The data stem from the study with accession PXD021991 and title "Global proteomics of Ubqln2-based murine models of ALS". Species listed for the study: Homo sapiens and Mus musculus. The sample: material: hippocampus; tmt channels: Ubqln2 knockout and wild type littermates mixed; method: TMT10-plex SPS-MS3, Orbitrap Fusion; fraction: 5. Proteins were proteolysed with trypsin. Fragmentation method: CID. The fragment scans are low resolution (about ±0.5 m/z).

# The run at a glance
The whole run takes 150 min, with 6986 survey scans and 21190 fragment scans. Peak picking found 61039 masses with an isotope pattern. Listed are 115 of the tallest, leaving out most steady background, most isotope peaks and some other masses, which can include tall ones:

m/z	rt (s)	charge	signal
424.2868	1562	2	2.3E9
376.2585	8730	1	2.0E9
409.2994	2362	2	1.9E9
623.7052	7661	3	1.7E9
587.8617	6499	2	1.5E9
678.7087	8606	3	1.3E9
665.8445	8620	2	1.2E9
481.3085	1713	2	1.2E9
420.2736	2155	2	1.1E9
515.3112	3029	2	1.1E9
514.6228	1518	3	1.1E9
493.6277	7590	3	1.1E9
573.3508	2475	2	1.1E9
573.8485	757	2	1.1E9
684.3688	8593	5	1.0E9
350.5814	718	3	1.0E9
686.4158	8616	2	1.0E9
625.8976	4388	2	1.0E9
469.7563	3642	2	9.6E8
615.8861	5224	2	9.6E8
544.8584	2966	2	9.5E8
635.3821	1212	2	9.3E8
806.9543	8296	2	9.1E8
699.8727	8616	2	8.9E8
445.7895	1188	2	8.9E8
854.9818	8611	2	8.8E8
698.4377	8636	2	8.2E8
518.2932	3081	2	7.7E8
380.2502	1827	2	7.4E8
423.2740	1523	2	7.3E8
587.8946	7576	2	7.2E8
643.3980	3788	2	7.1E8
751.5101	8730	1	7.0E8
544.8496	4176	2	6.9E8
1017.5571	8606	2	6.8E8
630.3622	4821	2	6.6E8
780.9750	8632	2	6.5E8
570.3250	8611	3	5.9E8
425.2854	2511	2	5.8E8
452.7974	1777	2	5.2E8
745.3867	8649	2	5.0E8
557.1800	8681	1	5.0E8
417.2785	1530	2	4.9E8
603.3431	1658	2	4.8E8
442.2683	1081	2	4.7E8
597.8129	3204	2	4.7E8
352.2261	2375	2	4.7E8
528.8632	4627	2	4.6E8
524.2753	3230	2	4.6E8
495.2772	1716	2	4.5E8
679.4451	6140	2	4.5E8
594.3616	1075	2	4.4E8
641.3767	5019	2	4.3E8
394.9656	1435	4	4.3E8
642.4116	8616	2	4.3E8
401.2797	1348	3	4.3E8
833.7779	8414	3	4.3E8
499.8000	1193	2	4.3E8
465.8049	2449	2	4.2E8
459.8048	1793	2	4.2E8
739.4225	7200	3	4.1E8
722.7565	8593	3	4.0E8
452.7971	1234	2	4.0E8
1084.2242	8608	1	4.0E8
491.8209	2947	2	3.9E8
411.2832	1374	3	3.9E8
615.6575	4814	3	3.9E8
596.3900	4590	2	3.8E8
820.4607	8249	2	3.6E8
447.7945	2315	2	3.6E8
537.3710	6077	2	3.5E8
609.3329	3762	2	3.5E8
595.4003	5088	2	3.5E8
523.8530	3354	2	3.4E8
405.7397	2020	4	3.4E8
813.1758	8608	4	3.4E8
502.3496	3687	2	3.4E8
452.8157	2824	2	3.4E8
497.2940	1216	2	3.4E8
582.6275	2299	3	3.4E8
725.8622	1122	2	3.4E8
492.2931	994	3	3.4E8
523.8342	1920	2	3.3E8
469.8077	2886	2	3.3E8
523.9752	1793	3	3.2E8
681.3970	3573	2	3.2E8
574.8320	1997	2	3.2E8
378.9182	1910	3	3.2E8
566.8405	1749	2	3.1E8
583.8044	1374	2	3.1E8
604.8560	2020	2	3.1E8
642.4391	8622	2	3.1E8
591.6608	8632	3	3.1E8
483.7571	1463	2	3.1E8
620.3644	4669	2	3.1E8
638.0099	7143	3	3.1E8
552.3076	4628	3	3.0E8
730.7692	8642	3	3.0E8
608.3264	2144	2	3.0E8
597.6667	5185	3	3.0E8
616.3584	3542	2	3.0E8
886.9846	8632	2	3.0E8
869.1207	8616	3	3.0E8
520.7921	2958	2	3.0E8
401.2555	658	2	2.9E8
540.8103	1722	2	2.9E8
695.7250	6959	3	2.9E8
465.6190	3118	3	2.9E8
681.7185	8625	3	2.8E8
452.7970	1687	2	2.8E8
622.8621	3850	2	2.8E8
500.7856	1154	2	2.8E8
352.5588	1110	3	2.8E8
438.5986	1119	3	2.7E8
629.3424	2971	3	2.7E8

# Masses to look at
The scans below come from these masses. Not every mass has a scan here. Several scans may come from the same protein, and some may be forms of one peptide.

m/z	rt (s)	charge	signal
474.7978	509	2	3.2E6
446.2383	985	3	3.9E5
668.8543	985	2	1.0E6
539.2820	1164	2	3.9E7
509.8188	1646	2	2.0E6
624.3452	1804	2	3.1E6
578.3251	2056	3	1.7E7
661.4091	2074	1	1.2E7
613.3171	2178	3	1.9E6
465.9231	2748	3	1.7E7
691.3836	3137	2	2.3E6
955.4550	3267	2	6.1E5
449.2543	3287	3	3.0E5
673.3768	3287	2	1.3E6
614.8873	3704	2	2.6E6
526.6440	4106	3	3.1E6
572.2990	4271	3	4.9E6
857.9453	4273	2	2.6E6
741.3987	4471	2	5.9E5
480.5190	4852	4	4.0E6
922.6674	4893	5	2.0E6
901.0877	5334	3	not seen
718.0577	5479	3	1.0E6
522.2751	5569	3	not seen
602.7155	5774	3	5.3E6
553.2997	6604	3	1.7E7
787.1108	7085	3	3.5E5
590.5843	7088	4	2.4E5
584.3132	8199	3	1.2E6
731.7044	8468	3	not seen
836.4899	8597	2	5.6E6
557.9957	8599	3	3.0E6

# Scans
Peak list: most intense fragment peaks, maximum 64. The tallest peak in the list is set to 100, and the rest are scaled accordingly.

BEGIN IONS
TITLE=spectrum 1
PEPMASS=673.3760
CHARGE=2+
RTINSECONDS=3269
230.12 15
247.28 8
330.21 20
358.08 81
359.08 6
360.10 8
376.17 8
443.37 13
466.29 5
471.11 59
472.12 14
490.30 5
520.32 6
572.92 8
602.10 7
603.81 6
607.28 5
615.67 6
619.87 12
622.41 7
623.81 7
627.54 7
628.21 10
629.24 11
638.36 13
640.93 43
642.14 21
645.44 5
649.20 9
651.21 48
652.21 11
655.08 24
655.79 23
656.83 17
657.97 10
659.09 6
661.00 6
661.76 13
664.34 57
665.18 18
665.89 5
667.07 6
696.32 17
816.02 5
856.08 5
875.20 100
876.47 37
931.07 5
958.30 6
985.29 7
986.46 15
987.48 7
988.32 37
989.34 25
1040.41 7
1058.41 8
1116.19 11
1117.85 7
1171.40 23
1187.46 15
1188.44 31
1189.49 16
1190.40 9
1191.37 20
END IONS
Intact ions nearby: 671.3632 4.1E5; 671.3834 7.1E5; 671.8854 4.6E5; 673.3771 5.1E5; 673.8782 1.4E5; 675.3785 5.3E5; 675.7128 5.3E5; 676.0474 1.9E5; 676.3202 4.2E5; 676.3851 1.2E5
Fragment annotation:
ion	m/z
a1+	330.21
b1+	358.08
b1+ M+1	359.08
b2+	471.11
precursor-H2O++	664.34
b4+	696.32
y7+	875.20
y8+	988.32
y8+ M+1	989.34
b7-H2O+	1040.41
b7+	1058.41
b8+	1171.40
Proposed sequence: [+229.1629]-QLPQC[+57.0215]TTLR
Probability correct: 95%
Source protein: GRB10-interacting GYF protein 1 (Gigyf1, Q99MR1)

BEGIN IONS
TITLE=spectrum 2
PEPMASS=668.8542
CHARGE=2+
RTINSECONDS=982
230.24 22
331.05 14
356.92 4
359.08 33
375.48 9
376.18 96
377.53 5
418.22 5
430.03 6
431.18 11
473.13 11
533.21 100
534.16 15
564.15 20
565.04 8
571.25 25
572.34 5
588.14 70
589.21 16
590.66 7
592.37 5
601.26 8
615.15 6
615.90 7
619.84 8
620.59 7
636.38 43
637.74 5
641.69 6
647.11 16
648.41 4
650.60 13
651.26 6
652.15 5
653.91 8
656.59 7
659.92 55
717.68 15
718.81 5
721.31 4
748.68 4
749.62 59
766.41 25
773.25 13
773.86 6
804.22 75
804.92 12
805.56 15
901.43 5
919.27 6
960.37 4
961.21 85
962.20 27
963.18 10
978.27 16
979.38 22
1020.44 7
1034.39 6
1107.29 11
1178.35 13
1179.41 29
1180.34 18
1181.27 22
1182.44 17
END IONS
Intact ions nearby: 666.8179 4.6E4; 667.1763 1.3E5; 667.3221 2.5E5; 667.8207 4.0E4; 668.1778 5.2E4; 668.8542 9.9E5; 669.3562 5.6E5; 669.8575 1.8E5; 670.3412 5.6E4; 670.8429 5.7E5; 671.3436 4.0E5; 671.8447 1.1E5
Fragment annotation:
ion	m/z
y4++	359.08
y1+	376.18
b2+	418.22
y2-H2O+	473.13
b3+	533.21
b3+ M+1	534.16
y3-NH3+	571.25
y3-NH3+ M+1	572.34
y3+	588.14
y3+ M+1	589.21
precursor-H2O++	659.92
a5+	721.31
y5+	804.22
y6-H2O+	901.43
y6+	919.27
b7+	961.21
b7+ M+1	962.20
y7+	1020.44
Proposed sequence: [+229.1629]-STDSEPDK[+229.1629]
Probability correct: 99%
Source protein: Transcription factor HIVEP2 (Hivep2, Q3UHF7)

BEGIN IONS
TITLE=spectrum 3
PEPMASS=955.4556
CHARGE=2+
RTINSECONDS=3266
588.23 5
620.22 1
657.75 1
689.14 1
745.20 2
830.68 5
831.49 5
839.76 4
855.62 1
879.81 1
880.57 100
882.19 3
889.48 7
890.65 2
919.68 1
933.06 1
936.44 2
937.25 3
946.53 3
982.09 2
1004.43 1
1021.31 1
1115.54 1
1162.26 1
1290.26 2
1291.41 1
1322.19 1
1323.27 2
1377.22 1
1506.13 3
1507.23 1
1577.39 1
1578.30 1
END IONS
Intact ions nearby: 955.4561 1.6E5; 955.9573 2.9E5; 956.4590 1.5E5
Fragment annotation:
ion	m/z
b3+	588.23
b10+	1290.26
b10+ M+1	1291.41
Proposed sequence: [+229.1629]-C[+57.0215]VVTAEDGTQSEATVN
Probability correct: 90%
Source protein: Neural cell adhesion molecule 1 (Ncam1, P13595)

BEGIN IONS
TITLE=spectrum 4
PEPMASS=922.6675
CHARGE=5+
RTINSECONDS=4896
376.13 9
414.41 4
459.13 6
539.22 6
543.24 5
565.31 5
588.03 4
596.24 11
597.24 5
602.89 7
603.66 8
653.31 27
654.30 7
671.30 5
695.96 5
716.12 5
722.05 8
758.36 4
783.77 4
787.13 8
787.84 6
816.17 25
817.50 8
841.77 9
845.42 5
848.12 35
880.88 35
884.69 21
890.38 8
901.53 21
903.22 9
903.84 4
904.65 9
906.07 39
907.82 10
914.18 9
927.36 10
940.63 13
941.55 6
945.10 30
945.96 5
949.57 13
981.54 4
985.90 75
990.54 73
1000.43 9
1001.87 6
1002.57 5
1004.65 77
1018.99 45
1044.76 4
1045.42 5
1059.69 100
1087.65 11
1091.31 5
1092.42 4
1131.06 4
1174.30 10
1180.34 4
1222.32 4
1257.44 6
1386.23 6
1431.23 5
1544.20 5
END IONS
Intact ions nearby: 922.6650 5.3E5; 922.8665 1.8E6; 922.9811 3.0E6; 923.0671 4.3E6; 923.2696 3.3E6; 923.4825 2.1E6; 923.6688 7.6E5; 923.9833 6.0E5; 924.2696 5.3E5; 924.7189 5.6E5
Fragment annotation:
ion	m/z
y1+	376.13
y2+	539.22
y3+	596.24
y3+ M+1	597.24
y4+	653.31
y4+ M+1	654.30
b19+++	787.13
y5+	816.17
y6+	903.22
y7+	990.54
y25+++	1018.99
y8+	1091.31
y8+ M+1	1092.42
b19++	1180.34
y9+	1222.32
Proposed sequence: [+229.1629]-RPTEQQQPQPHHIPTSAPVYQQPQQQQMTSSYGGYK[+229.1629]
Probability correct: 99%
Source protein: LIM and SH3 domain protein 1 (Lasp1, Q61792)

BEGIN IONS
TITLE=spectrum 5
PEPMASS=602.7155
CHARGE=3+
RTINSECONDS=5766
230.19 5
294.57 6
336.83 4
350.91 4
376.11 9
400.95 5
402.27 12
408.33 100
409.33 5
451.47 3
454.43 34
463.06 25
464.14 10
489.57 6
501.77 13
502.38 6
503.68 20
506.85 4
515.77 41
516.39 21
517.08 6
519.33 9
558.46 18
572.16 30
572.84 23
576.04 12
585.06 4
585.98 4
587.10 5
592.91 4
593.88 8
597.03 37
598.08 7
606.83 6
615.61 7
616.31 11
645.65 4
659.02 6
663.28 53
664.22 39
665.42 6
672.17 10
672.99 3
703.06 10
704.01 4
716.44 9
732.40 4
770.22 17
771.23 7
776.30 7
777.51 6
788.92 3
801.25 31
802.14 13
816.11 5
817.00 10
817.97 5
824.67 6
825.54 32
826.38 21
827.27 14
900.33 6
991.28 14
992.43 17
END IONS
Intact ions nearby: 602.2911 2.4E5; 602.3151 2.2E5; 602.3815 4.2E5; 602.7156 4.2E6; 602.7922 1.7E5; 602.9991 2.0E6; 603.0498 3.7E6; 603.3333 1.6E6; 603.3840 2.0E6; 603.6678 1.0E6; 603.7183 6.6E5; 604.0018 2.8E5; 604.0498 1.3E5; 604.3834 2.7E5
Fragment annotation:
ion	m/z
y1+	376.11
b3++	408.33
y2+	463.06
y2+ M+1	464.14
b5++	515.77
b6++	572.16
y3+	576.04
b1+	587.10
b7++	616.31
y4+	663.28
b8++ or a2+	672.17
y5+	776.30
y7+	991.28
Proposed sequence: [+229.1629]-K[+229.1629]LDSQISLSK[+229.1629]
Probability correct: 99%
Source protein: LysM and putative peptidoglycan-binding domain-containing protein 1 (Lysmd1, Q9D0E3)

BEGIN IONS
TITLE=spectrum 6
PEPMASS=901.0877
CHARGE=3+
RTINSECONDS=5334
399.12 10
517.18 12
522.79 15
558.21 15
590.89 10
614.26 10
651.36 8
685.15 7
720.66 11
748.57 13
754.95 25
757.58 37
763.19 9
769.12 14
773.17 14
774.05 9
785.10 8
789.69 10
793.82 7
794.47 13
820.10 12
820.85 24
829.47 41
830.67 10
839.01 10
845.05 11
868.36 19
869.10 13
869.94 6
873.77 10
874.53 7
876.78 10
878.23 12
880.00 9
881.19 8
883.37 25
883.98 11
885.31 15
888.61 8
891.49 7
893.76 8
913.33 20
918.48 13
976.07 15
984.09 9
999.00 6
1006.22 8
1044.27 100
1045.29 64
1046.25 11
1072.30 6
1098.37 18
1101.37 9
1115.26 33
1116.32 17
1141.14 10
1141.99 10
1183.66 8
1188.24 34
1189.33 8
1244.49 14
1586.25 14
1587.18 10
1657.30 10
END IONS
Fragment annotation:
ion	m/z
b3+	517.18
y10++ or b8++	522.79
y11++	558.21
b4+	614.26
b5+	685.15
y15++	757.58
y7+	773.17
y7+ M+1	774.05
b14++	793.82
b15++ or y17++	829.47
b16++	878.23
a7+	885.31
b7+	913.33
y10+ or b8+	1044.27
y11-NH3+	1098.37
b9+	1101.37
y11+	1115.26
y11+ M+1	1116.32
b10+	1188.24
b10+ M+1	1189.33
y12+	1244.49
Proposed sequence: [+229.1629]-SAEPADLMGSPTAEAPSSPDGEEAR
Probability correct: 90%
Source protein: Arf-GAP with GTPase, ANK repeat and PH domain-containing protein 1 (Agap1, E9Q3K3)

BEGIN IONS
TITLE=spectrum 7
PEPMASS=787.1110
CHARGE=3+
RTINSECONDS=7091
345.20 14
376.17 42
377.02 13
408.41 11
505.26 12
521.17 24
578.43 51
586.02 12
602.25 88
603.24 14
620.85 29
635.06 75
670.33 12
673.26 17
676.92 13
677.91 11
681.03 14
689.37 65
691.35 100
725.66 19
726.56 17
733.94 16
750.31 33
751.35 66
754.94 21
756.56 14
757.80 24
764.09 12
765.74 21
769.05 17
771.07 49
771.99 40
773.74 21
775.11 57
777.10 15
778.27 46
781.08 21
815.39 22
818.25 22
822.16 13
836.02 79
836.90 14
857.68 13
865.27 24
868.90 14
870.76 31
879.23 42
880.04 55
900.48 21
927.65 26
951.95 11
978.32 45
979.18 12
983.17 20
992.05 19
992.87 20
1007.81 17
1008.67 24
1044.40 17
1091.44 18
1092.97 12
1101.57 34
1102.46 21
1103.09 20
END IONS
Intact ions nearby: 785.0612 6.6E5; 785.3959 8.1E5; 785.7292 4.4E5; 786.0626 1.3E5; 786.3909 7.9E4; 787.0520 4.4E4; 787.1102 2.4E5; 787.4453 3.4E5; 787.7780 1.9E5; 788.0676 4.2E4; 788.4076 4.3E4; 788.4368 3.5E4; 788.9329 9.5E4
Fragment annotation:
ion	m/z
b1+ or y4++	345.20
y1+	376.17
y1+ M+1	377.02
b3++	408.41
y2+	505.26
b5++	521.17
b6++	578.43
y3+	602.25
y3+ M+1	603.24
b7++	635.06
y4+	689.37
b8++	691.35
precursor-H2O+++	781.08
b3+	815.39
y5+	818.25
b10++	836.02
b11++	879.23
y6+	978.32
y6+ M+1	979.18
y7+	1091.44
Proposed sequence: [+229.1629]-DLK[+229.1629]PENILC[+57.0215]ESPEK[+229.1629]
Probability correct: 99%
Source protein: MAP kinase-interacting serine/threonine-protein kinase 1 (Mknk1, O08605)

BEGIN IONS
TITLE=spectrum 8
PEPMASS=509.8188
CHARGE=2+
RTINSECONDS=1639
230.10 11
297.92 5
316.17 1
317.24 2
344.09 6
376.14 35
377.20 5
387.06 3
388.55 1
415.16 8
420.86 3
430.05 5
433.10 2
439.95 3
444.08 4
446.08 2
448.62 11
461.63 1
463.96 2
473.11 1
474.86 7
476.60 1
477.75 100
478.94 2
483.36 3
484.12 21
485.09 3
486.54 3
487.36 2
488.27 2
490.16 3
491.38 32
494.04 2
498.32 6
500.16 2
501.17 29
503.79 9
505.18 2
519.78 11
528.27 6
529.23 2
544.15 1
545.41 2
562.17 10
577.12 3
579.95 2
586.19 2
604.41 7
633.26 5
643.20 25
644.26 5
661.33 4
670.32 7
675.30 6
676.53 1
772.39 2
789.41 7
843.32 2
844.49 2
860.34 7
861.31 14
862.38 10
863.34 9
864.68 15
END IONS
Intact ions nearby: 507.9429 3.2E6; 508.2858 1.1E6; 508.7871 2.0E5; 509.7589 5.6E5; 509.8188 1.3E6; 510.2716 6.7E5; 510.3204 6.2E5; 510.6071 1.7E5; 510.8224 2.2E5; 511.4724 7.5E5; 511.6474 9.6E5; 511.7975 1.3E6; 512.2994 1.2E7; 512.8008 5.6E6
Fragment annotation: none made
Proposed sequence: none found

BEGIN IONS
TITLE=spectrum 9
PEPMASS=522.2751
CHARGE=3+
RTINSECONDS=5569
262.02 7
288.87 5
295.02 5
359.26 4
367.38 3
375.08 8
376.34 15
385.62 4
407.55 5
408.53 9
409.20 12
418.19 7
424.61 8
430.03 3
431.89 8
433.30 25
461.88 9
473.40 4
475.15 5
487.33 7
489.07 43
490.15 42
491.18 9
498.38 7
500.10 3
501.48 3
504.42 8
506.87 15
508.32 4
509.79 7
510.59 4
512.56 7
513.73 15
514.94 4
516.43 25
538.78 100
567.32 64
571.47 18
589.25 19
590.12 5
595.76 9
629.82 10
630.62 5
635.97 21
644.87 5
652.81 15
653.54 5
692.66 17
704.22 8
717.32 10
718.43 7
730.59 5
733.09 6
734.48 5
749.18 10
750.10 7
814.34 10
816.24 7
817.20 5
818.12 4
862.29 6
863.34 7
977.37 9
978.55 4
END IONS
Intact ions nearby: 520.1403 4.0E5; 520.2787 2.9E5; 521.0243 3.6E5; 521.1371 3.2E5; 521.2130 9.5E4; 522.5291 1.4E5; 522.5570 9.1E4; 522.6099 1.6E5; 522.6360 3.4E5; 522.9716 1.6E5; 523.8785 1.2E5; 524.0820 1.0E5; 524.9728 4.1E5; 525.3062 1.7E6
Fragment annotation:
ion	m/z
y7++	375.08
b2+	418.19
y8++	424.61
y5+	475.15
b6++	489.07
precursor-H2O+++	516.43
y6+ or b8++	589.25
b9-H2O++	629.82
b4+	717.32
y7+	749.18
Proposed sequence: [+229.1629]-TSWLVC[+57.0215]NSVGGR
Probability correct: 90%
Source protein: Sacsin (Sacs, Q9JLC8)

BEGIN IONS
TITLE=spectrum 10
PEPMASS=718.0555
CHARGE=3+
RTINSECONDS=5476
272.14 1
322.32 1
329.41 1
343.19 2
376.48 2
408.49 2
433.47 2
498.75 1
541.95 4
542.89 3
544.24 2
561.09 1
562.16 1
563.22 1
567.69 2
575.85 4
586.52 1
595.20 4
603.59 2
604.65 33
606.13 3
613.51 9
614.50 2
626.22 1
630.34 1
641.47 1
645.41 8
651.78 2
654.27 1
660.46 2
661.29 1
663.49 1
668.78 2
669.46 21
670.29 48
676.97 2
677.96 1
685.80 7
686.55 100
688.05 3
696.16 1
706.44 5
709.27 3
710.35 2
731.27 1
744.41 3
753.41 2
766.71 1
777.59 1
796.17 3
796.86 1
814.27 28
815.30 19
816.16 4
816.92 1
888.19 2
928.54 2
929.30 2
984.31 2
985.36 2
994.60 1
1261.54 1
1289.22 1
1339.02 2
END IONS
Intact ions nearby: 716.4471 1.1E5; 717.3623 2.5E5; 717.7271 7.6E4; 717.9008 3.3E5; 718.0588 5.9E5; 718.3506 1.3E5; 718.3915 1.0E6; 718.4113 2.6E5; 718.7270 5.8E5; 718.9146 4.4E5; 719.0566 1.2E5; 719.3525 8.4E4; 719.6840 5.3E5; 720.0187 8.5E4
Fragment annotation:
ion	m/z
b9-H2O++	575.85
b10-H2O++	604.65
b10++	613.51
b11++	670.29
b12-H2O++	709.27
y8+	814.27
Proposed sequence: [+229.1629]-QAPQVLQSSGLPSSPSSPR
Probability correct: 80%
Alternatives: other, 20%
Source protein: Transcription factor HIVEP2 (Hivep2, Q3UHF7), if the peptide is right

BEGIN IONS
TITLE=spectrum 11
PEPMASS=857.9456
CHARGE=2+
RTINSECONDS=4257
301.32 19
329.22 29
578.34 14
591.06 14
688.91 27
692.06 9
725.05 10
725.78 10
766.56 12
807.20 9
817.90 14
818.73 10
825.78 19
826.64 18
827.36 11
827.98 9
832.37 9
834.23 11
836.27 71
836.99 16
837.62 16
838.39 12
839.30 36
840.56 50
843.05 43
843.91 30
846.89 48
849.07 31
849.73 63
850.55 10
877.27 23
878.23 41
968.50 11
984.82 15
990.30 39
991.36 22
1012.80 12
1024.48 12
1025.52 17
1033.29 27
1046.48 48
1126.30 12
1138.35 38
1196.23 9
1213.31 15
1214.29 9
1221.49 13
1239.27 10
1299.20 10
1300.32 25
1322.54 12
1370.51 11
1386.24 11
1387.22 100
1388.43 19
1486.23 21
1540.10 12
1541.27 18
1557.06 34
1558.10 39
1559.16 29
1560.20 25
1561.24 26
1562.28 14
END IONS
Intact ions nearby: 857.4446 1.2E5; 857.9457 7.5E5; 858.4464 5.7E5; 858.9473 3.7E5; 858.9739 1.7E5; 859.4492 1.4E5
Fragment annotation:
ion	m/z
b1+	329.22
y5+	578.34
y6+	725.05
precursor-H2O++	849.07
precursor-NH3++	849.73
b7+	877.27
b8+	990.30
b8+ M+1	991.36
y9+	1024.48
Proposed sequence: [+229.1629]-VSSSTGEIFTTSNR
Probability correct: 90%
Source protein: Protocadherin-9 (PCDH9, Q9HC56, Homo sapiens)

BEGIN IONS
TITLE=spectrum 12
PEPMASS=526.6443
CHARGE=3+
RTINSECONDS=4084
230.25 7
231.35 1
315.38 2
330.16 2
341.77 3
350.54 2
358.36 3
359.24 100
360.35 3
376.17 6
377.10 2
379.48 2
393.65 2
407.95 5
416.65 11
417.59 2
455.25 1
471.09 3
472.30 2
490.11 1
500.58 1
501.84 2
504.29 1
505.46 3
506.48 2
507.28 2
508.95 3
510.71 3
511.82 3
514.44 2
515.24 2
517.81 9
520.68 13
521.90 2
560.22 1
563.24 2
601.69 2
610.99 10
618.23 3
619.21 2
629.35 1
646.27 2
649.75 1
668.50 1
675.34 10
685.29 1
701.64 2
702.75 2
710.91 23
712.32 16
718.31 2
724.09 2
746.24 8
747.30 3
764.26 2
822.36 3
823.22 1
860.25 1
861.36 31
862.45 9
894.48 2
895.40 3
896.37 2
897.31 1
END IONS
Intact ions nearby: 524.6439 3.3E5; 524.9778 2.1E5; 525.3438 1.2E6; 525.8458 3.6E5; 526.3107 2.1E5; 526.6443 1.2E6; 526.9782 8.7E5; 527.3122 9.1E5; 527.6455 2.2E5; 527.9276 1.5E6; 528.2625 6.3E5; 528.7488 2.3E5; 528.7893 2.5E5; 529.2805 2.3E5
Fragment annotation:
ion	m/z
y4++ or y1-NH3+	359.24
y1+	376.17
y1+ M+1	377.10
y5++	416.65
b3+	471.09
precursor-H2O+++	520.68
y9++	610.99
b4+	618.23
b5+	675.34
b6+	746.24
b6+ M+1	747.30
b7+	861.36
b7+ M+1	862.45
Proposed sequence: [+229.1629]-GALFGAN[+0.9840]ANRK[+229.1629]
Probability correct: 90%
Alternatives: [+229.1629]-GALFGANAN[+0.9840]RK[+229.1629], 10%
Source protein: V-type proton ATPase subunit E 1 (Atp6v1e1, P50518)

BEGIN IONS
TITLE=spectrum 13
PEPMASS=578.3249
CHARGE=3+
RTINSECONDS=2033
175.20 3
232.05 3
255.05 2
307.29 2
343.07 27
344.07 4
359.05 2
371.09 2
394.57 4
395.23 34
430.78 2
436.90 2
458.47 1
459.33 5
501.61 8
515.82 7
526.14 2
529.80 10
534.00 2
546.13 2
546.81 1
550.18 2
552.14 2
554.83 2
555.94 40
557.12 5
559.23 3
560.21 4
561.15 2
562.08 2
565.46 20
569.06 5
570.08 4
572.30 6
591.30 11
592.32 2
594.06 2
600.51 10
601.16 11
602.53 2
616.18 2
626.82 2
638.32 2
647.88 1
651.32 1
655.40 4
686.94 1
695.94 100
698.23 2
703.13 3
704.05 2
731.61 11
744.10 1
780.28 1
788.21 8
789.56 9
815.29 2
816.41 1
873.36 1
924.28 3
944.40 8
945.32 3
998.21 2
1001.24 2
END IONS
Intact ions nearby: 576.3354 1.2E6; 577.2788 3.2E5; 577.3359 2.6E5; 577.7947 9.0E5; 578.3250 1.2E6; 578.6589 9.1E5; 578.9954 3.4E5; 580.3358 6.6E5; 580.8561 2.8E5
Fragment annotation:
ion	m/z
y1+	175.20
y3+	343.07
b3++	395.23
b5++	459.33
b6++	515.82
b9++	638.32
b10++	695.94
y7+	703.13
b11++	731.61
b3+	789.56
y10+	944.40
y10+ M+1	945.32
Proposed sequence: [+229.1629]-K[+229.1629]SDAGISSADAPR
Probability correct: 99%
Source protein: Leucine-rich repeat and immunoglobulin-like domain-containing nogo receptor-interacting protein 1 (Lingo1, Q9D1T0)

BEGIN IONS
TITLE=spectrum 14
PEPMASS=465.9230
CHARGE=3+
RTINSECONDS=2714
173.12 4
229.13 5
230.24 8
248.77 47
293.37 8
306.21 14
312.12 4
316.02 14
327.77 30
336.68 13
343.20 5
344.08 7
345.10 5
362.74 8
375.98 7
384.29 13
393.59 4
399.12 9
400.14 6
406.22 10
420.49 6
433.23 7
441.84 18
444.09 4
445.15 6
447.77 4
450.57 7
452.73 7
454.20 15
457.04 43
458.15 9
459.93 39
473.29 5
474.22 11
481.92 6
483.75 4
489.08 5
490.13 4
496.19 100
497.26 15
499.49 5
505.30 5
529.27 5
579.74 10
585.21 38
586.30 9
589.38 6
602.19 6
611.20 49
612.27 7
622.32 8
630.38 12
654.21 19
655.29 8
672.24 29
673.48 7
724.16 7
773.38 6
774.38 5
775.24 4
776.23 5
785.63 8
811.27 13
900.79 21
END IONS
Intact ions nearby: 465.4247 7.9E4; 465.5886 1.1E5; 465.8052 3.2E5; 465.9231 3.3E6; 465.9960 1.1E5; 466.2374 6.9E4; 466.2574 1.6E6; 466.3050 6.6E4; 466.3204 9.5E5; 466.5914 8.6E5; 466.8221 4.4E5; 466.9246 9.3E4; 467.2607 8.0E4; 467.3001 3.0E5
Fragment annotation:
ion	m/z
y4++	248.77
y5++	306.21
y2+	312.12
a1+	316.02
b4++	336.68
b1+	344.08
y6++	362.74
b5-H2O++	384.29
y3+	399.12
y7++	406.22
b6-H2O++	441.84
b2+	457.04
b2+ M+1	458.15
precursor-H2O+++	459.93
y4+	496.19
y4+ M+1	497.26
b3+	585.21
b3+ M+1	586.30
y5+ or b9++	611.20
b4-H2O+	654.21
b4+	672.24
y7+	811.27
Proposed sequence: [+229.1629]-NLQSLDPSHR
Probability correct: 99%
Source protein: Cholecystokinin (Cck, P09240)

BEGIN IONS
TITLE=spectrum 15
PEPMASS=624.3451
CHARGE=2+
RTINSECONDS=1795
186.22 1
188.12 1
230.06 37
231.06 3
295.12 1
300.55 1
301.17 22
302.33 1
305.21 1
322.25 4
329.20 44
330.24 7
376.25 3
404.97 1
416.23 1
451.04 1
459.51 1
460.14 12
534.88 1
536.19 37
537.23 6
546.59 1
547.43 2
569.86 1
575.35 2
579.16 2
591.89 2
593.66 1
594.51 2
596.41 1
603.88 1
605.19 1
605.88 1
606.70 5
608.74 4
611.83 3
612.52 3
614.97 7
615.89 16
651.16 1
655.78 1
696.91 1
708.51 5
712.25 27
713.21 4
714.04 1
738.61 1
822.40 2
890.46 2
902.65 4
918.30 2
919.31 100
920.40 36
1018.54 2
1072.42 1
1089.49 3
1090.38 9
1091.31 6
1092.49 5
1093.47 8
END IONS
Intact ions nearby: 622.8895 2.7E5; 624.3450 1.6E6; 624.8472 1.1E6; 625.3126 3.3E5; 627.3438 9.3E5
Fragment annotation:
ion	m/z
a1+	301.17
b1+	329.20
y1+	376.25
y6++	460.14
y2+	536.19
y2+ M+1	537.23
b5+	712.25
b5+ M+1	713.21
y5+	822.40
y6+	919.31
y6+ M+1	920.40
Proposed sequence: [+229.1629]-VPNGDC[+57.0215]K[+229.1629]
Probability correct: 99%
Source protein: Angio-associated migratory cell protein (Aamp, J3QN89)

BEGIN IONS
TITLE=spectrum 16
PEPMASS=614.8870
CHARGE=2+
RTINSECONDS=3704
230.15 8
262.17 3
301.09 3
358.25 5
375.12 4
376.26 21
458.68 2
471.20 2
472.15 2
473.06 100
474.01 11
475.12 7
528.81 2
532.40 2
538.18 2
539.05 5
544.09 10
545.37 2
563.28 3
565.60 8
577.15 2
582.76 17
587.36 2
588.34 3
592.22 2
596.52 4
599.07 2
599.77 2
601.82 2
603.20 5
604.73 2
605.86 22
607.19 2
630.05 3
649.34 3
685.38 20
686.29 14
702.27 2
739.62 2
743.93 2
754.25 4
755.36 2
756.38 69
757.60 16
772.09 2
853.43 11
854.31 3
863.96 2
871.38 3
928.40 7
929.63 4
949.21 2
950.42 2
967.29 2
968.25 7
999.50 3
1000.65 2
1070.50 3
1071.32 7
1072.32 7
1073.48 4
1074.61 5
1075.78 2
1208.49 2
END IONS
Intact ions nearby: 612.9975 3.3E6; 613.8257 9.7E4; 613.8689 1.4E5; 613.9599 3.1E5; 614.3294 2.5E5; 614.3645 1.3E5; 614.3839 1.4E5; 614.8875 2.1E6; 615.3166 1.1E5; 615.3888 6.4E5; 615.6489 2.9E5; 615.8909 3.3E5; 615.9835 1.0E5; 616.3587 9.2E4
Fragment annotation:
ion	m/z
b1+	301.09
y1+	376.26
b3+	473.06
b3+ M+1	474.01
b4+	544.09
y3+	588.34
precursor-H2O++	605.86
y4+	685.38
b6+	754.25
b6+ M+1	755.36
y5+	756.38
b7+	853.43
y6+	871.38
y7+	928.40
Proposed sequence: [+229.1629]-AGDAPLVK[+229.1629]
Probability correct: 99%
Source protein: Protocadherin-9 (PCDH9, Q9HC56, Homo sapiens)

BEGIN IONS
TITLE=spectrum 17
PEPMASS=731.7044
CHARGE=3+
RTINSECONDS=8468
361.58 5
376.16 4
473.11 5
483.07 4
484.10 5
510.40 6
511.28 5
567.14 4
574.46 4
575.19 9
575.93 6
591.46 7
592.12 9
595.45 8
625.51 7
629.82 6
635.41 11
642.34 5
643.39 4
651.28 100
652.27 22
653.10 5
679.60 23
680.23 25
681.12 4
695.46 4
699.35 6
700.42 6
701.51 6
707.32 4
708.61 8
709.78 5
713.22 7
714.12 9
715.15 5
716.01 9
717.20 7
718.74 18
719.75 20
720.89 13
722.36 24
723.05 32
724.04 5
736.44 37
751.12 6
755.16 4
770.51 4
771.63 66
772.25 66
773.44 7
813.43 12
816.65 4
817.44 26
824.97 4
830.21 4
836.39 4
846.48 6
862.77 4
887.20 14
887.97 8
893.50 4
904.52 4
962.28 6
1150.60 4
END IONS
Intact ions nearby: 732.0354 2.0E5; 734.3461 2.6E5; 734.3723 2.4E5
Fragment annotation:
ion	m/z
y6+ or b10++	651.28
b11++	680.23
y7+	722.36
b12++	736.44
b13++	772.25
y8-H2O+	817.44
b16++	904.52
Proposed sequence: [+229.1629]-MDGWGGPEELGLAPAPNPR
Probability correct: 90%
Source protein: Protein shisa-7 (Shisa7, Q8C3Q5)

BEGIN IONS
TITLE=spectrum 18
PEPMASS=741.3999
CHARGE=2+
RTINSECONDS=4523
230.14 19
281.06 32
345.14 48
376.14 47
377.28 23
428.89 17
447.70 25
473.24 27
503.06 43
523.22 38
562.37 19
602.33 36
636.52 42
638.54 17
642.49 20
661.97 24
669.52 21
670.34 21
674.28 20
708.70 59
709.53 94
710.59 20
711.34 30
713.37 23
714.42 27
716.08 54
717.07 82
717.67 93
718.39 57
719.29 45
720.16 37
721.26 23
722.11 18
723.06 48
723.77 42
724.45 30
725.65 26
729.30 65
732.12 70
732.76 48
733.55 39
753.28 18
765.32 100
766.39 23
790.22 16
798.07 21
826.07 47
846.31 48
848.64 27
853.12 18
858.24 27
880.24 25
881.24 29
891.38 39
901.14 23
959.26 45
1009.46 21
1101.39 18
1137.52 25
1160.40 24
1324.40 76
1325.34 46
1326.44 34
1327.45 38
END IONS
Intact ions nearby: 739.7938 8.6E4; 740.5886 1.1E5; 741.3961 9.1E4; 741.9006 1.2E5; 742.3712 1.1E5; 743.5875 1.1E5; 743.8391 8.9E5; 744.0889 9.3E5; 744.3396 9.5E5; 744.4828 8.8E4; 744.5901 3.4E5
Fragment annotation:
ion	m/z
b1+	345.14
y1+	376.14
b2+	473.24
y2+	523.22
b3+	602.33
y3+	636.52
b4+	717.07
precursor-H2O++	732.12
y4+	765.32
y4+ M+1	766.39
b5+	846.31
y5+	880.24
b6+	959.26
y6+	1009.46
y7+	1137.52
Proposed sequence: [+229.1629]-DQEDEIFK[+229.1629]
Probability correct: 99%
Source protein: LysM and putative peptidoglycan-binding domain-containing protein 1 (Lysmd1, Q9D0E3)

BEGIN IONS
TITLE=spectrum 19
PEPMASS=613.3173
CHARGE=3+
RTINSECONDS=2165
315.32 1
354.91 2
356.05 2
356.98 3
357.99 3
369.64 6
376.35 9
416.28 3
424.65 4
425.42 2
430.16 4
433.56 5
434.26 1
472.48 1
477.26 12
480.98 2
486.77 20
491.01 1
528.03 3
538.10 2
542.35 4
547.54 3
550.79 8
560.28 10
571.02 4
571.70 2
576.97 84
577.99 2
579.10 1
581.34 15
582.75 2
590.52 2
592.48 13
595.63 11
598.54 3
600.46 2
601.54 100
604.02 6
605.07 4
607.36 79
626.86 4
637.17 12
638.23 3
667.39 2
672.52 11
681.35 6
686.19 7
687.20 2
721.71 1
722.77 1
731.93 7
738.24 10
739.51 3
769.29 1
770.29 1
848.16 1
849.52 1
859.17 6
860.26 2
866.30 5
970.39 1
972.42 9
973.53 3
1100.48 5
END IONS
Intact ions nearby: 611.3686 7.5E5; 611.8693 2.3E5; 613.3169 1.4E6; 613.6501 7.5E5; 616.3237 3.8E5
Fragment annotation:
ion	m/z
y4++	369.64
y1+	376.35
b5++	430.16
y5++	433.56
y2+	477.26
b6++	486.77
b7++	550.79
b8-H2O++	592.48
b8++	601.54
precursor-H2O+++	607.36
y3+	637.17
y3+ M+1	638.23
b9-H2O++	672.52
b9++	681.35
y4+	738.24
b5+	859.17
b5+ M+1	860.26
y5+	866.30
b6+	972.42
b6+ M+1	973.53
b7+	1100.48
Proposed sequence: [+229.1629]-EQEENIQTC[+57.0215]TK[+229.1629]
Probability correct: 99%
Source protein: Transcription factor HIVEP2 (Hivep2, Q3UHF7)

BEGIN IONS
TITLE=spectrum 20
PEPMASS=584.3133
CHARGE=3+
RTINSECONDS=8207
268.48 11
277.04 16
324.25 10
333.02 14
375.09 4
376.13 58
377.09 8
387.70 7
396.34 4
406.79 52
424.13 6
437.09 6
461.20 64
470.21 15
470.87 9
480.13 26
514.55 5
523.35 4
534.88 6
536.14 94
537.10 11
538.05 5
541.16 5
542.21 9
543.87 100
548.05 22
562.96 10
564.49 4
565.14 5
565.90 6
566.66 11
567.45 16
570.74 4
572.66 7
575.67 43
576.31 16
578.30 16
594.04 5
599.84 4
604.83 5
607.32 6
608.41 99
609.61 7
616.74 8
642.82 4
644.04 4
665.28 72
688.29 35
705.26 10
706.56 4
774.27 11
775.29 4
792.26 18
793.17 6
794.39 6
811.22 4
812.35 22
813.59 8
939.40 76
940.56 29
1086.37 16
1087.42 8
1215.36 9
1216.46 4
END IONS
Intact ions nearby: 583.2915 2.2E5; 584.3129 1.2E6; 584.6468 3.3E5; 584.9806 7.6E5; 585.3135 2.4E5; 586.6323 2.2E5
Fragment annotation:
ion	m/z
y2++	268.48
y3++	333.02
y1+	376.13
y1+ M+1	377.09
b5-H2O++	387.70
y4++	406.79
b6-H2O++	461.20
b6++	470.21
y5++	480.13
b7-H2O++	534.88
y2+	536.14
y2+ M+1	537.10
b3+	542.21
b7++	543.87
precursor-H2O+++	578.30
b8++	608.41
y3+	665.28
b9++	688.29
b4+	705.26
b5-H2O+	774.27
b5+	792.26
b5+ M+1	793.17
y4+	812.35
b6+	939.40
b6+ M+1	940.56
b7+	1086.37
b7+ M+1	1087.42
b8+	1215.36
b8+ M+1	1216.46
Proposed sequence: [+229.1629]-ALQYSFFEC[+57.0215]K[+229.1629]
Probability correct: 99%
Source protein: Cytochrome c oxidase assembly factor 5 (Coa5, Q99M07)

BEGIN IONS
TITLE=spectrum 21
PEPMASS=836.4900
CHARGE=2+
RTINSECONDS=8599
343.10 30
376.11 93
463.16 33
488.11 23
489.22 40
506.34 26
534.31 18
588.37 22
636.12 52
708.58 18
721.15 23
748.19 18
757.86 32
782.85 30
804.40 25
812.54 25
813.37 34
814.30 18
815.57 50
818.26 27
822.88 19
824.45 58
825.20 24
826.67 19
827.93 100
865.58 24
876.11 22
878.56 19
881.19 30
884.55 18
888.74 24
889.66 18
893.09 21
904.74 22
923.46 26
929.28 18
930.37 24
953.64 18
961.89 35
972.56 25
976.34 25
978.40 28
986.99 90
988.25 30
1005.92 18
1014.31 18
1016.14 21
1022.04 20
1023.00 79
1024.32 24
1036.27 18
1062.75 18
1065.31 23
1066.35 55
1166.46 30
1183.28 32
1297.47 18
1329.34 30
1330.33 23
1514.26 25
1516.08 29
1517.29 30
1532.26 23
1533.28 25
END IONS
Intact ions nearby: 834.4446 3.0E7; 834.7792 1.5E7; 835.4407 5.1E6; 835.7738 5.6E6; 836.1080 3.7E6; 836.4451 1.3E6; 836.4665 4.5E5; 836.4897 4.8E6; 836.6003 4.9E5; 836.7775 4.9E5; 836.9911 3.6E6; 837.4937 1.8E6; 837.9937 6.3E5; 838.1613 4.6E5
Fragment annotation:
ion	m/z
b1+	343.10
y1+	376.11
b2-H2O+	488.11
y2+	489.22
b2+	506.34
y3+	636.12
b4+	721.15
b5-H2O+	818.26
b6+	923.46
b7+	1036.27
y7+	1065.31
y8+	1166.46
b8+	1183.28
y9+	1329.34
y9+ M+1	1330.33
Proposed sequence: [+229.1629]-LYTNDSIFLK[+229.1629]
Probability correct: 99%
Source protein: LysM and putative peptidoglycan-binding domain-containing protein 1 (Lysmd1, Q9D0E3)

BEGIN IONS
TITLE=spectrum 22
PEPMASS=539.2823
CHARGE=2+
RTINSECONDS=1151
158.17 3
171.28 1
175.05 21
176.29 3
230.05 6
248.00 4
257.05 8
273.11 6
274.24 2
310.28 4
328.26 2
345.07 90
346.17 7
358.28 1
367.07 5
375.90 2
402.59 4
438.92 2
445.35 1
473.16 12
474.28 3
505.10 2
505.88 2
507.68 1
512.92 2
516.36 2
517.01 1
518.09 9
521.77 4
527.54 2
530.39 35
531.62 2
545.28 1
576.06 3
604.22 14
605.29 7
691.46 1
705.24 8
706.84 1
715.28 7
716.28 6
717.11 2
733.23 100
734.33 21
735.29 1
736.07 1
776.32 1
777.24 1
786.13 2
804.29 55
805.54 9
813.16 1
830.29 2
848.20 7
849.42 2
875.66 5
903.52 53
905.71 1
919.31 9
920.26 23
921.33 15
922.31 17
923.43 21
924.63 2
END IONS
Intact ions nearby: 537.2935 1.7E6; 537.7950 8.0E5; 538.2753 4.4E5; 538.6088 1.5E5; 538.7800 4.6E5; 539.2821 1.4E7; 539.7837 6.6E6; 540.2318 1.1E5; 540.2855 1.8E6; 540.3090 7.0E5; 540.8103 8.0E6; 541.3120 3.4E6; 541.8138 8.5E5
Fragment annotation:
ion	m/z
y1+	175.05
y2-NH3+	257.05
b1+ or y3+	345.07
y6++	367.07
b2+	473.16
precursor-H2O++	530.39
b3+	604.22
a4+	705.24
y6+	733.23
y6+ M+1	734.33
b5+	804.29
b6+	903.52
Proposed sequence: [+229.1629]-DQMEAVR
Probability correct: 99%
Source protein: A-type potassium channel modulatory protein DPP6 (Dpp6, Q9Z218)

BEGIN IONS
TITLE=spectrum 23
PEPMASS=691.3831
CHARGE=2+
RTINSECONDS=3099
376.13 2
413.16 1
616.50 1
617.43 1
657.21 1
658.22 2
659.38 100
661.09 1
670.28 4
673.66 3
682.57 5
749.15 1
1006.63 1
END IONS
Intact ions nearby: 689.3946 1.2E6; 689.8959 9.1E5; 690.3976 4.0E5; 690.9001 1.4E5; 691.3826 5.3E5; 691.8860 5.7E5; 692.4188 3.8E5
Fragment annotation:
ion	m/z
precursor-H2O++	682.57
Proposed sequence: [+229.1629]-M[+15.9949]QEMLQK[+229.1629]
Probability correct: 50%
Alternatives: [+229.1629]-MQEM[+15.9949]LQK[+229.1629], 40%
Source protein: Septin-5 (Septin5, Q9Z2Q6)

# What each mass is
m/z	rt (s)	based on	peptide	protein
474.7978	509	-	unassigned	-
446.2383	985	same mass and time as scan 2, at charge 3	[+229.1629]-STDSEPDK[+229.1629]	Hivep2
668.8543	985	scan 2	[+229.1629]-STDSEPDK[+229.1629]	Hivep2
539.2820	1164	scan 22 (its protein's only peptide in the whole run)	[+229.1629]-DQMEAVR	Dpp6 (rests on one peptide)
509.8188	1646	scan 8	unassigned	-
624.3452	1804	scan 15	[+229.1629]-VPNGDC[+57.0215]K[+229.1629]	Aamp
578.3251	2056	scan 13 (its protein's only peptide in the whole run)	[+229.1629]-K[+229.1629]SDAGISSADAPR	Lingo1 (rests on one peptide)
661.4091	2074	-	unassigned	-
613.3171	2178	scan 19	[+229.1629]-EQEENIQTC[+57.0215]TK[+229.1629]	Hivep2
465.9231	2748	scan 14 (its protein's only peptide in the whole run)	[+229.1629]-NLQSLDPSHR	Cck (rests on one peptide)
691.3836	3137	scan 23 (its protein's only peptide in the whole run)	[+229.1629]-M[+15.9949]QEMLQK[+229.1629] (site uncertain)	Septin5 (rests on one peptide)
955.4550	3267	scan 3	[+229.1629]-C[+57.0215]VVTAEDGTQSEATVN	Ncam1
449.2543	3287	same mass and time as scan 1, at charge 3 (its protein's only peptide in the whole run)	[+229.1629]-QLPQC[+57.0215]TTLR	Gigyf1 (rests on one peptide)
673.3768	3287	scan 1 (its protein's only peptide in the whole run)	[+229.1629]-QLPQC[+57.0215]TTLR	Gigyf1 (rests on one peptide)
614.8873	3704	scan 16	[+229.1629]-AGDAPLVK[+229.1629]	PCDH9
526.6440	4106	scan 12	[+229.1629]-GALFGAN[+0.9840]ANRK[+229.1629] (site uncertain)	Atp6v1e1
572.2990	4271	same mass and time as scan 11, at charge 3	[+229.1629]-VSSSTGEIFTTSNR	PCDH9
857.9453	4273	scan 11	[+229.1629]-VSSSTGEIFTTSNR	PCDH9
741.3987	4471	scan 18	[+229.1629]-DQEDEIFK[+229.1629]	Lysmd1
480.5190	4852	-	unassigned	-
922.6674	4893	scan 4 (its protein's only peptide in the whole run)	[+229.1629]-RPTEQQQPQPHHIPTSAPVYQQPQQQQMTSSYGGYK[+229.1629]	Lasp1 (rests on one peptide)
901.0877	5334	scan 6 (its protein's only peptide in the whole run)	[+229.1629]-SAEPADLMGSPTAEAPSSPDGEEAR	Agap1 (rests on one peptide)
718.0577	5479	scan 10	[+229.1629]-QAPQVLQSSGLPSSPSSPR (uncertain)	Hivep2, if the peptide is right
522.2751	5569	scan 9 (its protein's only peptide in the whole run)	[+229.1629]-TSWLVC[+57.0215]NSVGGR	Sacs (rests on one peptide)
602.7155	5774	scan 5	[+229.1629]-K[+229.1629]LDSQISLSK[+229.1629]	Lysmd1
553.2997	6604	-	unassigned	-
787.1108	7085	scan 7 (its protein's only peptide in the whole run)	[+229.1629]-DLK[+229.1629]PENILC[+57.0215]ESPEK[+229.1629]	Mknk1 (rests on one peptide)
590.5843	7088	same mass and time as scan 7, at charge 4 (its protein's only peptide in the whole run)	[+229.1629]-DLK[+229.1629]PENILC[+57.0215]ESPEK[+229.1629]	Mknk1 (rests on one peptide)
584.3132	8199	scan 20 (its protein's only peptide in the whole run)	[+229.1629]-ALQYSFFEC[+57.0215]K[+229.1629]	Coa5 (rests on one peptide)
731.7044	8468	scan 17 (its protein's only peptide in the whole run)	[+229.1629]-MDGWGGPEELGLAPAPNPR	Shisa7 (rests on one peptide)
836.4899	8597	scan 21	[+229.1629]-LYTNDSIFLK[+229.1629]	Lysmd1
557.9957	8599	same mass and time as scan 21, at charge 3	[+229.1629]-LYTNDSIFLK[+229.1629]	Lysmd1

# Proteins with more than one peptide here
- Scans 2 and 19: 2 peptides of Transcription factor HIVEP2 (Hivep2, Q3UHF7). These scans cover residues 1990-1997 and 2305-2315 of its 2430 residues. Scan 10 may belong here too.
- Scans 5, 18 and 21: 3 peptides of LysM and putative peptidoglycan-binding domain-containing protein 1 (Lysmd1, Q9D0E3). These scans cover residues 70-79, 159-168 and 218-225 of its 226 residues.
- Scans 11 and 16: 2 peptides of Protocadherin-9 (PCDH9, Q9HC56, Homo sapiens). These scans cover residues 70-91 of its 1237 residues.